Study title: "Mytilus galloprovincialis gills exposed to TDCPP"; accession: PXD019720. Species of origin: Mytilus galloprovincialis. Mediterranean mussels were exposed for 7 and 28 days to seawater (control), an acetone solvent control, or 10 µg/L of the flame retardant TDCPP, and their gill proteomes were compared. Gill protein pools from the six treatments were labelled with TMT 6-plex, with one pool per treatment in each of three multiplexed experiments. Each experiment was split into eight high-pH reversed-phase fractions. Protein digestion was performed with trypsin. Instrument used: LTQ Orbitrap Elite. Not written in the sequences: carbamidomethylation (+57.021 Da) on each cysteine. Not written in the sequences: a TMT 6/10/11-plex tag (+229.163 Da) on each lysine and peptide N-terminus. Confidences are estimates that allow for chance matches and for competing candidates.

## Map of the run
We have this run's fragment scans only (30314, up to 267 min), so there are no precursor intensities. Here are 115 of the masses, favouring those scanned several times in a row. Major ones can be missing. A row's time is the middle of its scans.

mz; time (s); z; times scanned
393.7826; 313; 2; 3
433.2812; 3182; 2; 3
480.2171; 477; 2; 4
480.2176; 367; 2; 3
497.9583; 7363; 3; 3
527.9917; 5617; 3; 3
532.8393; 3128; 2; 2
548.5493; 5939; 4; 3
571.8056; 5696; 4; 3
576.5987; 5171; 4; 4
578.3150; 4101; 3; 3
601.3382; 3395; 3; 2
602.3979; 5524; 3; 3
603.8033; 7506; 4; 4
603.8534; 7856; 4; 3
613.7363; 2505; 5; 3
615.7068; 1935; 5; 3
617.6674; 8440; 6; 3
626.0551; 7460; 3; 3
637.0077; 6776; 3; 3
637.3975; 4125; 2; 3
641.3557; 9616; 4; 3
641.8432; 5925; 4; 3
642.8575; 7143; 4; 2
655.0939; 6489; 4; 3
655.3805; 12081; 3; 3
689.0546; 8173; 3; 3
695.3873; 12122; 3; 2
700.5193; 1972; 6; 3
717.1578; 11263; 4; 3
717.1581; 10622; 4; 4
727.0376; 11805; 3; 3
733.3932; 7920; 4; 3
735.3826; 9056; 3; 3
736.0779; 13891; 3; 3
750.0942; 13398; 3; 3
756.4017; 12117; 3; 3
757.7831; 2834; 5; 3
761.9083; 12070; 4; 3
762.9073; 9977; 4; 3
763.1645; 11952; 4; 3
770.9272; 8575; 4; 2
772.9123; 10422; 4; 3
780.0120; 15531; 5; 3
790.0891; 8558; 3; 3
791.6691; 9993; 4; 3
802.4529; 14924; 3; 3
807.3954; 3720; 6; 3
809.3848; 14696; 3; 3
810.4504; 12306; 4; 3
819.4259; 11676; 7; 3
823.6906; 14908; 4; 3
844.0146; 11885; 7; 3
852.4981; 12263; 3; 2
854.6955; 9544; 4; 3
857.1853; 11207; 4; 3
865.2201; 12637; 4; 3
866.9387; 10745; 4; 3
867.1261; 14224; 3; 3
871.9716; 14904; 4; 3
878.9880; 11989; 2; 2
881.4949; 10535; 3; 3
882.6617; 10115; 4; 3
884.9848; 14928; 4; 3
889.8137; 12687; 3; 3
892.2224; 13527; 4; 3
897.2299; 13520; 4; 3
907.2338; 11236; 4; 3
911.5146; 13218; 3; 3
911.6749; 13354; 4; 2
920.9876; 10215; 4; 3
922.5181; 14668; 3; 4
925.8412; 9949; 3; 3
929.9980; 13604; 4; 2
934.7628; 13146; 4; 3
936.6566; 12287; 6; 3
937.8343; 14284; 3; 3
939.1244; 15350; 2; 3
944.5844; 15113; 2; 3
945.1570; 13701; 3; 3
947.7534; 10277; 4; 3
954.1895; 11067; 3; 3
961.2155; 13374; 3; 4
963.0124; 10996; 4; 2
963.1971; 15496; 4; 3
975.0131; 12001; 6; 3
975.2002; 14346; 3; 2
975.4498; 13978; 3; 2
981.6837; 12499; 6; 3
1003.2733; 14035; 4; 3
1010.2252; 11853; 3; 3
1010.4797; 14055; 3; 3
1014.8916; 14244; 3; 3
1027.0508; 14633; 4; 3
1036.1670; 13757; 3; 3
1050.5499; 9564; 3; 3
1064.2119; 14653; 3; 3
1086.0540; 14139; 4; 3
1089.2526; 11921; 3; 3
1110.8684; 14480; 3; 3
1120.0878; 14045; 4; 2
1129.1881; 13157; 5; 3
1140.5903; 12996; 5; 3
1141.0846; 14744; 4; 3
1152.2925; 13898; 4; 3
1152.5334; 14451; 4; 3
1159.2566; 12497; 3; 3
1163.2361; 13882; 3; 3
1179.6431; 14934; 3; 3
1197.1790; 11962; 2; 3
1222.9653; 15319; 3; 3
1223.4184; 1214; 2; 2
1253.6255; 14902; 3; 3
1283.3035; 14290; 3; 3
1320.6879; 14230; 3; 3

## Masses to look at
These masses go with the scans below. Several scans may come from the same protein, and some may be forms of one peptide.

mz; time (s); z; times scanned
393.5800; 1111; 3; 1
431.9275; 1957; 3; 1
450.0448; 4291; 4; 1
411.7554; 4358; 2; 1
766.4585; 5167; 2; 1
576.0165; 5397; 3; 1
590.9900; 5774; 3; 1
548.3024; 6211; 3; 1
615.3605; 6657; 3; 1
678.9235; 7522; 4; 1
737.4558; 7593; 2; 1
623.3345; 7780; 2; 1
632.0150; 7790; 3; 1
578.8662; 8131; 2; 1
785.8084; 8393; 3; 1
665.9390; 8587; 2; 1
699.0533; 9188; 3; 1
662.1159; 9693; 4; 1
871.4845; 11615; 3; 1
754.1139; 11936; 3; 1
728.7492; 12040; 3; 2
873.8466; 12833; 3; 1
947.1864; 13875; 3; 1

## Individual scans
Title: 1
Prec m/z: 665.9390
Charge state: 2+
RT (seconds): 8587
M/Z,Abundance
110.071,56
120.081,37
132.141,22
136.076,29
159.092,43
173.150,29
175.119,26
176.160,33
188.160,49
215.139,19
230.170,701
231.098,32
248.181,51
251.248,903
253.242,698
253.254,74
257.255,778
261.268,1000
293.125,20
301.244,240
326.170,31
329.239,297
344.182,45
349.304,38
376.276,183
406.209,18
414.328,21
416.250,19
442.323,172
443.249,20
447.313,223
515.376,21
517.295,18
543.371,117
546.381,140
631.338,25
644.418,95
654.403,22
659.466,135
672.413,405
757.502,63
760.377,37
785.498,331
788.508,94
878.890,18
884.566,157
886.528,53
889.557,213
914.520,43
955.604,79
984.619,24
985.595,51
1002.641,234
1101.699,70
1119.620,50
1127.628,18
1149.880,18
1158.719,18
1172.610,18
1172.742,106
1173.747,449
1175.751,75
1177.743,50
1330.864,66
Fragment matches: 376.276 y1 +K, 447.313 y2 +A, 546.381 y3 +V, 659.466 y4 +L, 788.508 y5 +E, 889.557 y6 +T, 1002.641 y7 +L, 329.239 b1 +V, 442.323 b2 +L, 543.371 b3 +T, 672.413 b4 +E, 785.498 b5 +L, 884.566 b6 +V, 955.604 b7 +A, 654.403 b4-H2O, 301.244 a1, 414.328 a2, 515.376 a3, 644.418 a4, 757.502 a5, 1330.864 precursor, 326.170 int(LTE-H2O), 344.182 int(LTE), 443.249 int(TELV), 230.170 whole tag
Best candidate: VLTELVAK
Assignment confidence: 0.99
Protein: Retinoid X receptor alpha (MGAL_10B092503, A0A8B6BRQ6)

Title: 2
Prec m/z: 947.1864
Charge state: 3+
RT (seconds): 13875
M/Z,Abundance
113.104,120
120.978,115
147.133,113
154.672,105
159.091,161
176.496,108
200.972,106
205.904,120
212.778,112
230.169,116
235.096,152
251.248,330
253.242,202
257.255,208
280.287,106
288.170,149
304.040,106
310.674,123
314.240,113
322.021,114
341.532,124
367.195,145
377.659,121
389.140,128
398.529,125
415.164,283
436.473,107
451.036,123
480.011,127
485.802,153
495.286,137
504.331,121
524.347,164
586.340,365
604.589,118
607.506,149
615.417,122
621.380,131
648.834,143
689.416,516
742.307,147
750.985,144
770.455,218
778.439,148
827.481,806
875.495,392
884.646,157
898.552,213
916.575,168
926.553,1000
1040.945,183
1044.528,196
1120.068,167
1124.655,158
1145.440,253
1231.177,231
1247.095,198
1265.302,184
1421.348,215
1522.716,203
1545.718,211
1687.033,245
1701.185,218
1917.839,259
Fragment matches: 504.331 y2 +QK, 689.416 y4 +GQ, 875.495 y5 +W, 586.340 b4, 770.455 b6 +LA, 827.481 b7 +G, 926.553 b8 +V, 1124.655 b10 +PT, 898.552 a8, 367.195 int(PTPA), 415.164 int(PAMD), 159.091 W immonium, 230.169 whole tag
Best candidate: GIADLAGVPTPAMDEILAWGQQK
Assignment confidence: 0.90
Protein: Opine dehydrogenase domain-containing protein (MGAL_10B052684, A0A8B6EDE5)

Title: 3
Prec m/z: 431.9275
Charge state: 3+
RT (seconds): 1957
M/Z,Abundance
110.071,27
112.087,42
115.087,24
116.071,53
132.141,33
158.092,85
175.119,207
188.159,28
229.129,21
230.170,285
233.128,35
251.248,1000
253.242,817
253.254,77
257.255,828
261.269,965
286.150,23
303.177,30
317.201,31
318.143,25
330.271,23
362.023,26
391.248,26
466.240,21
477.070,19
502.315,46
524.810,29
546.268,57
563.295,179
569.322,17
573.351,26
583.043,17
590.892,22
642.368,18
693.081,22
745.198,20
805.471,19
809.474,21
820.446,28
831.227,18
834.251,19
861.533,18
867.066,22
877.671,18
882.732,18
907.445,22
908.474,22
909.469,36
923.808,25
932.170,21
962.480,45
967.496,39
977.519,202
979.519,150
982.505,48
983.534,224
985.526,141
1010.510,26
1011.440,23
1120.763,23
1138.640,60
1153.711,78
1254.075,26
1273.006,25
Fragment matches: 175.119 y1 +R, 303.177 y3 +GA, 466.240 y4 +Y, 563.295 y5 +P, 317.201 b1 +S, 524.810 b6^2, 158.092 y1-NH3, 229.129 y2-NH3, 286.150 y3-NH3, 546.268 y5-NH3, 112.087 R-NH3 immonium, 230.170 whole tag
Best candidate: SGKPYGAR
Assignment confidence: 0.90
Protein: fructose-bisphosphatase (MGAL_10B059174, A0A8B6FY69)

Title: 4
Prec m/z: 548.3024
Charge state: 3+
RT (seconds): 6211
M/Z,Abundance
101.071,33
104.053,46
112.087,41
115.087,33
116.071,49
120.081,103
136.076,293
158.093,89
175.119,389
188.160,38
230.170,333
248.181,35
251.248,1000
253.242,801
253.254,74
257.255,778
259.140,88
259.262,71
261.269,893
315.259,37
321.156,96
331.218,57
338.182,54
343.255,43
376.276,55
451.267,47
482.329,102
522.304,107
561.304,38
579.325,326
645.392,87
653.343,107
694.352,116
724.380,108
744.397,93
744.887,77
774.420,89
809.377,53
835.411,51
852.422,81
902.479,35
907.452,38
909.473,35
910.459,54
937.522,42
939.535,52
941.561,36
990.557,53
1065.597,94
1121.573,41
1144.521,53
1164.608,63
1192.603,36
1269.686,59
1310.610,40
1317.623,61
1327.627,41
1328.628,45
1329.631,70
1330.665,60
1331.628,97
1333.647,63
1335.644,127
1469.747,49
Fragment matches: 175.119 y1 +R, 338.182 y2 +Y, 451.267 y3 +I, 522.304 y4 +A, 653.343 y5 +M, 724.380 y6 +A, 343.255 b1 +I, 990.557 b6, 561.304 b7^2 +M, 158.093 y1-NH3, 321.156 y2-NH3, 835.411 y7-NH3, 482.329 b2-NH3, 645.392 b3-NH3, 315.259 a1, 101.071 Q immonium, 104.053 M immonium, 112.087 R-NH3 immonium, 136.076 Y immonium, 230.170 whole tag
Best candidate: IRYEQAMAIYR
Assignment confidence: 0.99
Protein: High mobility group protein B1 (MGAL_10B077304, A0A8B6H1K1)

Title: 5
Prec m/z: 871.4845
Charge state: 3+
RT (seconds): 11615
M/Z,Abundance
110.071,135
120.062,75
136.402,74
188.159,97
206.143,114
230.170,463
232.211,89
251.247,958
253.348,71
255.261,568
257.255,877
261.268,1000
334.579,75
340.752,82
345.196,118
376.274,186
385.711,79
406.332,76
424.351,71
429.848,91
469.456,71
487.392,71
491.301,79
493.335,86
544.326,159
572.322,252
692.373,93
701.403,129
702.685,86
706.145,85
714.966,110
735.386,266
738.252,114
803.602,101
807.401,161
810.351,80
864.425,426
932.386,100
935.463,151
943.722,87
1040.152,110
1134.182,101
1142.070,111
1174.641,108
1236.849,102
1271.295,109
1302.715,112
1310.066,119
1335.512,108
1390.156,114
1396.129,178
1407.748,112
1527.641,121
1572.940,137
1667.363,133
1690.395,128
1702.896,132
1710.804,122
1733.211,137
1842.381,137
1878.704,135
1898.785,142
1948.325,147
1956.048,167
Fragment matches: 376.274 y1 +K, 491.301 y2 +D, 692.373 y4 +SN, 807.401 y5 +D, 345.196 b1 +D, 572.322 b3 +NL, 735.386 b4 +Y, 864.425 b5 +E, 935.463 b6 +A, 544.326 a3, 230.170 whole tag
Best candidate: DNLYEAISTVLKDSNDK
Assignment confidence: 0.99
Protein: Large ribosomal subunit protein uL1 (MGAL_10B054213, A0A8B6CGB4)

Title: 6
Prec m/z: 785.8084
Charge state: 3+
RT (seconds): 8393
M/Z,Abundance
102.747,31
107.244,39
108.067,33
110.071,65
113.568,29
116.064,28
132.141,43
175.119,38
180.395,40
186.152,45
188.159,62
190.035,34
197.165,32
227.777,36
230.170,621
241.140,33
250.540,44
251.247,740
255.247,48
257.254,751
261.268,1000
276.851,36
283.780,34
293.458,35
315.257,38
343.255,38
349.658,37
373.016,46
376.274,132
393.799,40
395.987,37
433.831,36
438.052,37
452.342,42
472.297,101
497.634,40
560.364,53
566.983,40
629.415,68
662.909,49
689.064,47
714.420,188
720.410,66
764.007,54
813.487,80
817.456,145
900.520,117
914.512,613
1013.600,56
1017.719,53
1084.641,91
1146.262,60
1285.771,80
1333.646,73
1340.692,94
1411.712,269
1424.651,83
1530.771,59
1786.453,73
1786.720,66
Fragment matches: 376.274 y1 +K, 720.410 y4 +TEN, 817.456 y5 +P, 914.512 y6 +P, 343.255 b1 +L, 472.297 b2 +E, 714.420 b4 +IE, 813.487 b5 +V, 900.520 b6 +S, 1013.600 b7 +L, 1084.641 b8 +A, 662.909 y8-H2O^2, 315.257 a1, 629.415 int(SLAK), 230.170 whole tag
Best candidate: LEIEVSLAKPPTENK
Assignment confidence: 0.99
Protein: Heterogeneous nuclear ribonucleoprotein R (MGAL_10B033442, A0A8B6EPK5)

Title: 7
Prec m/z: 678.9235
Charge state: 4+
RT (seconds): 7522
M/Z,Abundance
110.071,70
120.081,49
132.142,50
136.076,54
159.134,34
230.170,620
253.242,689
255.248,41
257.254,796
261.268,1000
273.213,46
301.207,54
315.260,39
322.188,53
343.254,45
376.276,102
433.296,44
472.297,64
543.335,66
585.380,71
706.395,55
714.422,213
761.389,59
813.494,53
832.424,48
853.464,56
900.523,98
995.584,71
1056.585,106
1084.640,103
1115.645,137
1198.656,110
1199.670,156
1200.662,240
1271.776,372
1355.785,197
Compared with scan 6, this peptide measures about 357.26 Da heavier. Recurring here: that scan's b1, b2, b4, b5, b6, b8 and y1. Moved by the same mass: scan 6's y6 to 1271.776 (y7 here).
Fragment matches: 376.276 y1 +K, 1271.776 y7, 343.254 b1 +L, 472.297 b2 +E, 585.380 b3 +I, 714.422 b4 +E, 813.494 b5 +V, 900.523 b6 +S, 1084.640 b8 +LA, 315.260 a1, 230.170 whole tag
Best candidate: LEIEVSLAKPPTENKK
Assignment confidence: 0.99
Protein: Heterogeneous nuclear ribonucleoprotein R (MGAL_10B033442, A0A8B6EPK5)

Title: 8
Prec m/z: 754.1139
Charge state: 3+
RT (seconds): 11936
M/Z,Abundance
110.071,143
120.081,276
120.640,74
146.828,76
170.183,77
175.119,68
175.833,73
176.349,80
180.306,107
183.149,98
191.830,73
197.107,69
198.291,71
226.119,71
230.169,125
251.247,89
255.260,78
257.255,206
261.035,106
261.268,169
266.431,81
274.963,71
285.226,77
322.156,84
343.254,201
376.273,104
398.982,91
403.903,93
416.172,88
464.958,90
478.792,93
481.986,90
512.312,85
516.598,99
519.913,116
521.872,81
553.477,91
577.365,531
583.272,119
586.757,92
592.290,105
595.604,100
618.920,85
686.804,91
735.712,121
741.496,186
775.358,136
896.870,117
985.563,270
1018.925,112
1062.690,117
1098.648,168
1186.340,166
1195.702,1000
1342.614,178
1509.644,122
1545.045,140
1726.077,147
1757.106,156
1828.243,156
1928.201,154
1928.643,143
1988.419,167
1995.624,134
Fragment matches: 175.119 y1 +R, 741.496 y6, 985.563 y8 +ED, 1098.648 y9 +L, 1195.702 y10 +P, 343.254 b1 +I, 577.365 b3 +PH, 583.272 int(PLEDQ), 110.071 H immonium, 120.081 F immonium, 230.169 whole tag
Best candidate: IPHFVELPLEDQVILLR
Assignment confidence: 0.90
Protein: Retinoid X receptor alpha (MGAL_10B092503, A0A8B6BRQ6)

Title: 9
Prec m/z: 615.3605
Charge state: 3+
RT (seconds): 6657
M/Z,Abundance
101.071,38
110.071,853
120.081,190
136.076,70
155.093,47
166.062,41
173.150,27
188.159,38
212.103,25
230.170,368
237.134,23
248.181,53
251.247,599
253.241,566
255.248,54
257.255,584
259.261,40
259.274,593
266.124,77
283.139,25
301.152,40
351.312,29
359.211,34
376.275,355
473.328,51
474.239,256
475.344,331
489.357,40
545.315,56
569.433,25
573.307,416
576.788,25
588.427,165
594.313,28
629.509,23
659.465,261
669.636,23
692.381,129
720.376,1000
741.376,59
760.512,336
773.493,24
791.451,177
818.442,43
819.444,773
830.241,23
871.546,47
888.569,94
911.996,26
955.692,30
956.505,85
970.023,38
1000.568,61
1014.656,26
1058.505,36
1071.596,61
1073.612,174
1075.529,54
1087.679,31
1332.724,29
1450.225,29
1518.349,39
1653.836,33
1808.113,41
Fragment matches: 376.275 y1 +K, 475.344 y2 +V, 588.427 y3 +I, 659.465 y4 +A, 760.512 y5 +T, 888.569 y6 +Q, 359.211 b1 +E, 474.239 b2 +D, 573.307 b3 +V, 720.376 b4 +F, 819.444 b5 +V, 956.505 b6 +H, 871.546 y6-NH3, 545.315 a3, 692.381 a4, 791.451 a5, 237.134 int(VH), 266.124 int(HQ), 283.139 int(QTA-H2O), 301.152 int(QTA), 101.071 Q immonium, 110.071 H immonium, 120.081 F immonium, 230.170 whole tag
Best candidate: EDVFVHQTAIVK
Assignment confidence: 0.99
Protein: Y-box-binding protein 1 (MGAL_10B092435, A0A8B6CIF3)

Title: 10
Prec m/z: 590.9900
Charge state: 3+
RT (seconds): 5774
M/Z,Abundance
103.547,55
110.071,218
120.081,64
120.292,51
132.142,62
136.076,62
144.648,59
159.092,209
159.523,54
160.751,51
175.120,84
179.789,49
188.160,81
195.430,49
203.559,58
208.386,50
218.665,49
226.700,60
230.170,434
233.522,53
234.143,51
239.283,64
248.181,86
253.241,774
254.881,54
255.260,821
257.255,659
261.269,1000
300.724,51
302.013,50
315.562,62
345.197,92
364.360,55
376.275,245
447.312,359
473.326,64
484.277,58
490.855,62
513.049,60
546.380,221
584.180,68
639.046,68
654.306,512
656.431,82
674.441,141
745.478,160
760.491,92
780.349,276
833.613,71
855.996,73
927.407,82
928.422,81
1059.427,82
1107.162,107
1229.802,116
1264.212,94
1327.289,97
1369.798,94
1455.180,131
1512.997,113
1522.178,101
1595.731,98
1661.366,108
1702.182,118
Fragment matches: 376.275 y1 +K, 447.312 y2 +A, 546.380 y3 +V, 674.441 y4 +Q, 745.478 y5 +A, 345.197 b1 +D, 654.306 b4 +HGD, 927.407 b6 +WS, 656.431 y4-H2O, 110.071 H immonium, 159.092 W immonium, 230.170 whole tag
Best candidate: DHGDWSVAQVAK
Assignment confidence: 0.99
Protein: High mobility group protein B1 (MGAL_10B077304, A0A8B6H1K1)

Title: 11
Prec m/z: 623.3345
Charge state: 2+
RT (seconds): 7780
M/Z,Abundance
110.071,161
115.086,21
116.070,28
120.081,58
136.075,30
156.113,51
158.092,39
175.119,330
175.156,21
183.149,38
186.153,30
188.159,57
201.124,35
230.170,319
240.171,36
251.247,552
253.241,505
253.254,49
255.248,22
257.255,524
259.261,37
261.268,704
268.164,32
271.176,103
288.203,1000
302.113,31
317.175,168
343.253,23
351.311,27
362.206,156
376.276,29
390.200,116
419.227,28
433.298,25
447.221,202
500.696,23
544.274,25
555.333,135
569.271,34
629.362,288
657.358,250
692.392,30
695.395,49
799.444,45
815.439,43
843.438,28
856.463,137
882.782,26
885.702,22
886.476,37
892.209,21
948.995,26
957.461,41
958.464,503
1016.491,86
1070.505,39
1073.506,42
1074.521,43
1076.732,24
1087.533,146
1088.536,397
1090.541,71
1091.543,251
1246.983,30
Fragment matches: 175.119 y1 +R, 288.203 y2 +L, 799.444 y6, 856.463 y7 +G, 390.200 b1 +C, 447.221 b2 +G, 544.274 b3 +P, 657.358 b4 +I, 843.438 b5 +W, 958.464 b6 +D, 158.092 y1-NH3, 271.176 y2-NH3, 362.206 a1, 419.227 a2, 629.362 a4, 815.439 a5, 268.164 int(GPI), 230.170 whole tag
Best candidate: CGPIWDLR
Assignment confidence: 0.99
Protein: Heterogeneous nuclear ribonucleoprotein R (MGAL_10B033442, A0A8B6EPK5)

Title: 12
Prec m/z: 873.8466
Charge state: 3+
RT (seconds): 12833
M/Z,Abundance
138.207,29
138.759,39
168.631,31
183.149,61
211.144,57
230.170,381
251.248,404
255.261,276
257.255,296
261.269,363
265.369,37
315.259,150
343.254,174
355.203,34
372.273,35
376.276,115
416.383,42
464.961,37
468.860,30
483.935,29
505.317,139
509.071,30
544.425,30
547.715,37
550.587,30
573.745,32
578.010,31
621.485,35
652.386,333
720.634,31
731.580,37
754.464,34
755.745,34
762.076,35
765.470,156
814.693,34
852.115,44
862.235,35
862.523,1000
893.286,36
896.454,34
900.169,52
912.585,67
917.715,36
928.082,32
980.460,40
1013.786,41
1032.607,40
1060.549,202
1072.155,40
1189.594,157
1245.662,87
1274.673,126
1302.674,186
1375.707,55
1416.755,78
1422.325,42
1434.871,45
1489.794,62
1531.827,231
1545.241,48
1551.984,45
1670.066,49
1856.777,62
Fragment matches: 376.276 y1 +K, 505.317 y2 +E, 652.386 y3 +F, 765.470 y4 +L, 862.523 y5 +P, 343.254 b1 +I, 912.585 b4 +PKD, 1531.827 b9, 315.259 a1, 230.170 whole tag
Best candidate: IPKDVFEDELIPLFEK
Assignment confidence: 0.99
Protein: Heterogeneous nuclear ribonucleoprotein R (MGAL_10B033442, A0A8B6EPK5)

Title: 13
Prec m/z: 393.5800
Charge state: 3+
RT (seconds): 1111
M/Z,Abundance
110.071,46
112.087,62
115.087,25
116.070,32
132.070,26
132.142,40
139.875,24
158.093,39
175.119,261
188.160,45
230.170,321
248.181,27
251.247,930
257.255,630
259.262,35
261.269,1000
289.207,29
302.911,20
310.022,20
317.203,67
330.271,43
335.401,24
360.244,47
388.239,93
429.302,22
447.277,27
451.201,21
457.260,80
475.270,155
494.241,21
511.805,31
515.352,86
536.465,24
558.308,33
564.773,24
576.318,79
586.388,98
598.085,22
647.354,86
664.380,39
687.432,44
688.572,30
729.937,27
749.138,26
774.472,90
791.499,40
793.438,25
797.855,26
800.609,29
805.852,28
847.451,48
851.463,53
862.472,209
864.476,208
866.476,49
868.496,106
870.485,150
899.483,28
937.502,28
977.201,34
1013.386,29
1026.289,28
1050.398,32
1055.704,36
Fragment matches: 175.119 y1 +R, 791.499 y5, 317.203 b1 +S, 388.239 b2 +A, 475.270 b3 +S, 576.318 b4 +T, 647.354 b5 +A, 158.093 y1-NH3, 515.352 y2-NH3, 586.388 y3-NH3, 687.432 y4-NH3, 774.472 y5-NH3, 457.260 b3-H2O, 558.308 b4-H2O, 289.207 a1, 360.244 a2, 447.277 a3, 112.087 R-NH3 immonium, 230.170 whole tag
Best candidate: SASTAKR
Assignment confidence: 0.90
Protein: Heterogeneous nuclear ribonucleoprotein R (MGAL_10B033442, A0A8B6EPK5)

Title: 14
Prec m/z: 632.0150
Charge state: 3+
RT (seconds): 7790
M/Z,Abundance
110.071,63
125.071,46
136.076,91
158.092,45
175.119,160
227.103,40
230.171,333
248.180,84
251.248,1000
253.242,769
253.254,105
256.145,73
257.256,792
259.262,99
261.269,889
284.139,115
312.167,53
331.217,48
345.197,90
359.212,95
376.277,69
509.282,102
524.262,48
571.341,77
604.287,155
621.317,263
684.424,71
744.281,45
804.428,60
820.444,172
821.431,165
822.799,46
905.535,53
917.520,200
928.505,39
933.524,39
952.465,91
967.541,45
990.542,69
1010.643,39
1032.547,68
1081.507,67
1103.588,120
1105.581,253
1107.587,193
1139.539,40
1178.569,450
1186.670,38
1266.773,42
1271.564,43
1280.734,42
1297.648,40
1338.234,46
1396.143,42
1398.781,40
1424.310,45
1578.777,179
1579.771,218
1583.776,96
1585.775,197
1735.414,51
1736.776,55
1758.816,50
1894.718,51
Fragment matches: 175.119 y1 +R, 524.262 y3 +WY, 621.317 y4 +P, 821.431 y6 +SI, 952.465 y7 +M, 1081.507 y8 +E, 1178.569 y9 +P, 359.212 b1 +E, 158.092 y1-NH3, 604.287 y4-NH3, 331.217 a1, 136.076 Y immonium, 230.171 whole tag
Best candidate: EKPEMSIPWYR
Assignment confidence: 0.99
Protein: Transmembrane protein 143 (MGAL_10B009482, A0A8B6FQ82)

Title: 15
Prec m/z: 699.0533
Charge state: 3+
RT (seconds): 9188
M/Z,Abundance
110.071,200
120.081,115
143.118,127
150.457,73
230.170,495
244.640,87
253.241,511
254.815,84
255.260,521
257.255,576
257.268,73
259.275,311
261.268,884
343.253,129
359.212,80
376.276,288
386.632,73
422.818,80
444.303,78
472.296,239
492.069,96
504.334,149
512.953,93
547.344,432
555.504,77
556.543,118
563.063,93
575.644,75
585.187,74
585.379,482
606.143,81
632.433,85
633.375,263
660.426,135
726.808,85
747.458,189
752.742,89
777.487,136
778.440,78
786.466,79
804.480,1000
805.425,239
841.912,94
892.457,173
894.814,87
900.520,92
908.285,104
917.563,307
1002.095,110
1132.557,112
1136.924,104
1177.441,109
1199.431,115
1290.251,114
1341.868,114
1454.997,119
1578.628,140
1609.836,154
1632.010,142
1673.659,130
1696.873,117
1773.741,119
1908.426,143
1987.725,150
Fragment matches: 376.276 y1 +K, 504.334 y2 +Q, 633.375 y3 +E, 805.425 y5 +GD, 892.457 y6 +S, 343.253 b1 +L, 547.344 b3 +FG, 660.426 b4 +I, 747.458 b5 +S, 804.480 b6 +G, 917.563 b7 +I, 786.466 b6-H2O, 632.433 a4, 120.081 F immonium, 230.170 whole tag
Best candidate: LFGISGIANTSGDEQK
Assignment confidence: 0.99
Protein: fructose-bisphosphatase (MGAL_10B059174, A0A8B6FY69)

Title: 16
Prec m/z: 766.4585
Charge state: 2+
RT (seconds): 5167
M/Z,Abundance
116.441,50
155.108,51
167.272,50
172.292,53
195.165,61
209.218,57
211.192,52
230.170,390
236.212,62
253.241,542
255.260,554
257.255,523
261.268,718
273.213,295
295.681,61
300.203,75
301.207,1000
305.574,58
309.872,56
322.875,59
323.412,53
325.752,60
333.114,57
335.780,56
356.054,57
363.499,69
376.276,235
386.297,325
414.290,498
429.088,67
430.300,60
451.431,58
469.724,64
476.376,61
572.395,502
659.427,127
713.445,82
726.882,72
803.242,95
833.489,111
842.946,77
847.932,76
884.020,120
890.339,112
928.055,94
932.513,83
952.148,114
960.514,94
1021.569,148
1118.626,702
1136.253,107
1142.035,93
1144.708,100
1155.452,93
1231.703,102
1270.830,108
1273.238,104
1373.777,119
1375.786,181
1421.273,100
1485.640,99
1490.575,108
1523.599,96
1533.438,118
Fragment matches: 376.276 y1 +K, 572.395 y3 +PV, 659.427 y4 +S, 833.489 y6 +SS, 1021.569 y8 +ST, 1118.626 y9 +P, 1231.703 y10 +I, 301.207 b1 +A, 414.290 b2 +I, 960.514 b8, 273.213 a1, 386.297 a2, 230.170 whole tag
Best candidate: AIPSTSSSPVK
Assignment confidence: 0.99
Protein: mRNA m(6)A methyltransferase (MGAL_10B052489, A0A8B6C3K4)

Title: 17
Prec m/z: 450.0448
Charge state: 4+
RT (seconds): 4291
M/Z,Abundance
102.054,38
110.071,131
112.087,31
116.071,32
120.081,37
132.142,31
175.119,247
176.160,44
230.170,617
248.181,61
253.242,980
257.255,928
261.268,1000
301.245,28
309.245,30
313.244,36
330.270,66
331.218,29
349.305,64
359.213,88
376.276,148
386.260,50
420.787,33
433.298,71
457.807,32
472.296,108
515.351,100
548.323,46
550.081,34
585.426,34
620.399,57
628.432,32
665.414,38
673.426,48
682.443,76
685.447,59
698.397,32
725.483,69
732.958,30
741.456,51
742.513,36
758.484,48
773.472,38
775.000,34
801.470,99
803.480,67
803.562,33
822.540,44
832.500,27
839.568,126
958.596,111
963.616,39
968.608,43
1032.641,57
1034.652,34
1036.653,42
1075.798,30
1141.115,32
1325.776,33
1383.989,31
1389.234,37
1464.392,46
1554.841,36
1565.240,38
Fragment matches: 175.119 y1 +R, 742.513 y4 +PIK, 839.568 y5 +P, 968.608 y6 +E, 359.213 b1 +E, 472.296 b2 +L, 958.596 b4 +KE, 515.351 y2-NH3, 628.432 y3-NH3, 725.483 y4-NH3, 822.540 y5-NH3, 331.218 a1, 102.054 E immonium, 112.087 R-NH3 immonium, 230.170 whole tag
Best candidate: ELKEPPIKR
Assignment confidence: 0.99
Protein: U4/U6.U5 tri-snRNP component SNU23 (MGAL_10B024014, A0A8B6DS35)

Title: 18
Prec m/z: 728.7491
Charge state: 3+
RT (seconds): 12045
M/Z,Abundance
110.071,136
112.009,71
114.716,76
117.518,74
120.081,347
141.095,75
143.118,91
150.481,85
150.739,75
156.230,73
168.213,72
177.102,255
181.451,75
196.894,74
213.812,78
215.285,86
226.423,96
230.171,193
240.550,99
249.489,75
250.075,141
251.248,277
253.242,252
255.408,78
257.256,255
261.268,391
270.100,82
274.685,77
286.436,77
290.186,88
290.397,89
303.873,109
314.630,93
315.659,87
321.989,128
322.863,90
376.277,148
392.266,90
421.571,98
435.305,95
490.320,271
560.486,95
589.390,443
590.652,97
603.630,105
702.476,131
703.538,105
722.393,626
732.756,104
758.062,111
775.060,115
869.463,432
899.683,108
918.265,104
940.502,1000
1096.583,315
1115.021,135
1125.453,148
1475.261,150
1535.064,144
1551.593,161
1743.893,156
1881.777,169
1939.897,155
Fragment matches: 376.277 y1 +K, 490.320 y2 +N, 589.390 y3 +V, 702.476 y4 +I, 722.393 b4, 869.463 b5 +F, 940.502 b6 +A, 1096.583 b8 +VG, 120.081 F immonium, 230.171 whole tag
Best candidate: IYTDFAVGLDSAIVNK
Assignment confidence: 0.99
Protein: Transmembrane protein 143 (MGAL_10B009482, A0A8B6FQ82)

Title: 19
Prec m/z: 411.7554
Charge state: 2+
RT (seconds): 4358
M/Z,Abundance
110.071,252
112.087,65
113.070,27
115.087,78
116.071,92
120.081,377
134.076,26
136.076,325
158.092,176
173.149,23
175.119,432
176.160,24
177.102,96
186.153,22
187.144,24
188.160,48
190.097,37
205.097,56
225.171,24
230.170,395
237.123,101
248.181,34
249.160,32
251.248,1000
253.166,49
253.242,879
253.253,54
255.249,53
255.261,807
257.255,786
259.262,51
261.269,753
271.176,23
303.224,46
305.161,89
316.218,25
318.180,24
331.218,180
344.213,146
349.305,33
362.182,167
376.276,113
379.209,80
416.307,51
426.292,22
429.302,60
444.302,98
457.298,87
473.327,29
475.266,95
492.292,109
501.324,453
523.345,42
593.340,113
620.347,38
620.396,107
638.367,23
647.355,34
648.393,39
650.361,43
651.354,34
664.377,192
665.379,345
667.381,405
Fragment matches: no ion series assigned
Best candidate: unassigned

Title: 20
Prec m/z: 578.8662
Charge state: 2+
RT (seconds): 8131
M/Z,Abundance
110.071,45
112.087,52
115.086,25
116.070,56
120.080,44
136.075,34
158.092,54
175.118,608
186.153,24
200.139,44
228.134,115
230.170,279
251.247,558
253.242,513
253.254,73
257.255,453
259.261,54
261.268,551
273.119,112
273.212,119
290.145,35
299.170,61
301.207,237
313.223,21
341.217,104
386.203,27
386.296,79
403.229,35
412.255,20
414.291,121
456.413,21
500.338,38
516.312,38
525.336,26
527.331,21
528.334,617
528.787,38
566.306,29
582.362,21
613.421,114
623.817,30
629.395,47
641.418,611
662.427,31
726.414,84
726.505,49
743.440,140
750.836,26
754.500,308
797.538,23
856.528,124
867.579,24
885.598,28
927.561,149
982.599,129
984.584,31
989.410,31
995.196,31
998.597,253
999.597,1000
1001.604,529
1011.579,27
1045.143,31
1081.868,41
Fragment matches: 175.118 y1 +R, 290.145 y2 +D, 403.229 y3 +I, 516.312 y4 +L, 629.395 y5 +L, 743.440 y6 +N, 856.528 y7 +I, 301.207 b1 +A, 414.291 b2 +I, 528.334 b3 +N, 641.418 b4 +L, 754.500 b5 +L, 867.579 b6 +I, 158.092 y1-NH3, 273.119 y2-NH3, 386.203 y3-NH3, 726.414 y6-NH3, 273.212 a1, 386.296 a2, 500.338 a3, 613.421 a4, 726.505 a5, 341.217 int(INL), 112.087 R-NH3 immonium, 230.170 whole tag
Best candidate: AINLLIDR
Assignment confidence: 0.99
Protein: Collagen, type VI, alpha (MGAL_10B046108, A0A8B6EL31)

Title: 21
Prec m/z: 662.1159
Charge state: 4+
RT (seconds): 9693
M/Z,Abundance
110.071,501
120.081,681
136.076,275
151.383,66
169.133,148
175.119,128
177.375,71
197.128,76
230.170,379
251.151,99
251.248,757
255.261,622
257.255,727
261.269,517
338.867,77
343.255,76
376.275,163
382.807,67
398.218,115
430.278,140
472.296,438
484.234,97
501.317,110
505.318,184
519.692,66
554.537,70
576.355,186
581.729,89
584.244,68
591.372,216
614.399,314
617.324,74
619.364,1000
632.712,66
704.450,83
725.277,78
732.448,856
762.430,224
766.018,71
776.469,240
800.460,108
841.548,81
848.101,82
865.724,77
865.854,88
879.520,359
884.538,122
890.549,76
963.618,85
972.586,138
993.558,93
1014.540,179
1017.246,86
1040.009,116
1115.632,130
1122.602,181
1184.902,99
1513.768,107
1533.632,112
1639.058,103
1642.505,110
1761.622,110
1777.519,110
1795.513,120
Fragment matches: 175.119 y1 +R, 430.278 y4 +AAI, 501.317 y5 +A, 614.399 y6 +I, 800.460 y8 +AD, 762.430 y12^2, 343.255 b1 +I, 472.296 b2 +E, 619.364 b3 +F, 732.448 b4 +L, 879.520 b5 +F, 993.558 b6 +N, 1122.602 b7 +E, 591.372 a3, 704.450 a4, 110.071 H immonium, 120.081 F immonium, 230.170 whole tag
Best candidate: IEFLFNEHDNKADIAAAIR
Assignment confidence: 0.99
Protein: Collagen, type VI, alpha (MGAL_10B046108, A0A8B6EL31)

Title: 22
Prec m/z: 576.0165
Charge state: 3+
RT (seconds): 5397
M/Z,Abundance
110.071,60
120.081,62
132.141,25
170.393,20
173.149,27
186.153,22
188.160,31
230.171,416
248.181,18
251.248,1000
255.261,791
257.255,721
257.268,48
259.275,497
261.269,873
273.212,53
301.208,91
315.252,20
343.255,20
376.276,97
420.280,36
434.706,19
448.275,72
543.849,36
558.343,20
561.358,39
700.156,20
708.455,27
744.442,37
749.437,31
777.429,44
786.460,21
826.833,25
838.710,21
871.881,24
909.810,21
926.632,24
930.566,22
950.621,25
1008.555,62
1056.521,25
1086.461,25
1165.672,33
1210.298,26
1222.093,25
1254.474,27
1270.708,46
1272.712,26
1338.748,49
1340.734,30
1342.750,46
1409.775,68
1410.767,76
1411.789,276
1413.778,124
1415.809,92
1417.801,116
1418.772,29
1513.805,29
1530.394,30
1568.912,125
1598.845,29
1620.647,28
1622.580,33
Fragment matches: 376.276 y1 +K, 1165.672 y6, 301.208 b1 +A, 448.275 b2 +F, 561.358 b3 +L, 777.429 b5 +SE, 273.212 a1, 420.280 a2, 749.437 a5, 120.081 F immonium, 230.171 whole tag
Best candidate: AFLSESEKK
Assignment confidence: 0.90
Protein: Transmembrane protein 143 (MGAL_10B009482, A0A8B6FQ82)

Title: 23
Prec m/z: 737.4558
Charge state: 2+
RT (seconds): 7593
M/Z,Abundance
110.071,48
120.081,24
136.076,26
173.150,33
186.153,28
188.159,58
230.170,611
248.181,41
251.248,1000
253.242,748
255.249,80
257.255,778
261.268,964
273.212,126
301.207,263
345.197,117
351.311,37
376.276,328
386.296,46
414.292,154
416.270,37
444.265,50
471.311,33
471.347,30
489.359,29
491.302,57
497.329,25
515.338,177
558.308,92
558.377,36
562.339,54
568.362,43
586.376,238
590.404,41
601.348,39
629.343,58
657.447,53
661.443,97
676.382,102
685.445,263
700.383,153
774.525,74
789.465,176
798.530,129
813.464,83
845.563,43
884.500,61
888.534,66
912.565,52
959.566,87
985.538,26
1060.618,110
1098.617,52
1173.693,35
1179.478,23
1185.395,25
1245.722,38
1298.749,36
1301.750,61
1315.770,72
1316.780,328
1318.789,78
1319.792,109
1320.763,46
Fragment matches: 376.276 y1 +K, 491.302 y2 +D, 562.339 y3 +A, 676.382 y4 +N, 789.465 y5 +L, 888.534 y6 +V, 959.566 y7 +A, 1060.618 y8 +T, 1173.693 y9 +I, 301.207 b1 +A, 414.292 b2 +I, 515.338 b3 +T, 586.376 b4 +A, 685.445 b5 +V, 798.530 b6 +L, 912.565 b7 +N, 497.329 b3-H2O, 568.362 b4-H2O, 273.212 a1, 386.296 a2, 558.377 a4, 657.447 a5, 230.170 whole tag
Best candidate: AITAVLNADK
Assignment confidence: 0.99
Protein: ATP-binding cassette, subfamily F, member 1 (MGAL_10B069685, A0A8B6DG79)

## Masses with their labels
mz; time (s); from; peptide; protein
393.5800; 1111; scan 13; SASTAKR; Heterogeneous nuclear ribonucleoprotein R (A0A8B6EPK5)
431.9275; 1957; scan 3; SGKPYGAR; fructose-bisphosphatase (A0A8B6FY69)
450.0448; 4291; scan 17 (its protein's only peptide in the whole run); ELKEPPIKR; U4/U6.U5 tri-snRNP component SNU23 (A0A8B6DS35) (rests on one peptide)
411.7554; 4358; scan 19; unknown; -
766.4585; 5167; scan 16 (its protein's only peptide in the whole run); AIPSTSSSPVK; mRNA m(6)A methyltransferase (A0A8B6C3K4) (rests on one peptide)
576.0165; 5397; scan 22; AFLSESEKK; Transmembrane protein 143 (A0A8B6FQ82)
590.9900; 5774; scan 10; DHGDWSVAQVAK; High mobility group protein B1 (A0A8B6H1K1)
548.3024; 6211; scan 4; IRYEQAMAIYR; High mobility group protein B1 (A0A8B6H1K1)
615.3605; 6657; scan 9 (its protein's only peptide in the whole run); EDVFVHQTAIVK; Y-box-binding protein 1 (A0A8B6CIF3) (rests on one peptide)
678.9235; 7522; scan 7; LEIEVSLAKPPTENKK; Heterogeneous nuclear ribonucleoprotein R (A0A8B6EPK5)
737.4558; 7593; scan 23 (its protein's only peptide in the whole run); AITAVLNADK; ATP-binding cassette, subfamily F, member 1 (A0A8B6DG79) (rests on one peptide)
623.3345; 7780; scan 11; CGPIWDLR; Heterogeneous nuclear ribonucleoprotein R (A0A8B6EPK5)
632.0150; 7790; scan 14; EKPEMSIPWYR; Transmembrane protein 143 (A0A8B6FQ82)
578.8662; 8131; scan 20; AINLLIDR; Collagen, type VI, alpha (A0A8B6EL31)
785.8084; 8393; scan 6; LEIEVSLAKPPTENK; Heterogeneous nuclear ribonucleoprotein R (A0A8B6EPK5)
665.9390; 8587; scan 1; VLTELVAK; Retinoid X receptor alpha (A0A8B6BRQ6)
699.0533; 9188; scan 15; LFGISGIANTSGDEQK; fructose-bisphosphatase (A0A8B6FY69)
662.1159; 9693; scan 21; IEFLFNEHDNKADIAAAIR; Collagen, type VI, alpha (A0A8B6EL31)
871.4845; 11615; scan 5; DNLYEAISTVLKDSNDK; Large ribosomal subunit protein uL1 (A0A8B6CGB4)
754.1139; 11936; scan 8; IPHFVELPLEDQVILLR; Retinoid X receptor alpha (A0A8B6BRQ6)
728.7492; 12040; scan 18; IYTDFAVGLDSAIVNK; Transmembrane protein 143 (A0A8B6FQ82)
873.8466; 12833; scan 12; IPKDVFEDELIPLFEK; Heterogeneous nuclear ribonucleoprotein R (A0A8B6EPK5)
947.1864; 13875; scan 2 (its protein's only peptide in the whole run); GIADLAGVPTPAMDEILAWGQQK; Opine dehydrogenase domain-containing protein (A0A8B6EDE5) (rests on one peptide)

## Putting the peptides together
- Scans 1 and 8: 2 peptides of Retinoid X receptor alpha (MGAL_10B092503, A0A8B6BRQ6). These scans cover residues 265-281 and 328-335 of its 440 residues.
- Scans 3 and 15: 2 peptides of fructose-bisphosphatase (MGAL_10B059174, A0A8B6FY69). These scans cover residues 60-75 and 239-246 of its 329 residues.
- Scans 4 and 10: 2 peptides of High mobility group protein B1 (MGAL_10B077304, A0A8B6H1K1). These scans cover residues 118-129 and 153-163 of its 205 residues.
- Scans 6, 7, 11, 12 and 13: 5 peptides of Heterogeneous nuclear ribonucleoprotein R (MGAL_10B033442, A0A8B6EPK5). These scans cover residues 164-187, 294-300 and 395-410 of its 605 residues.
- Scans 14, 18 and 22: 3 peptides of Transmembrane protein 143 (MGAL_10B009482, A0A8B6FQ82). These scans cover residues 133-157 and 250-260 of its 543 residues.
- Scans 20 and 21: 2 peptides of Collagen, type VI, alpha (MGAL_10B046108, A0A8B6EL31). These scans cover residues 328-335 and 501-519 of its 913 residues.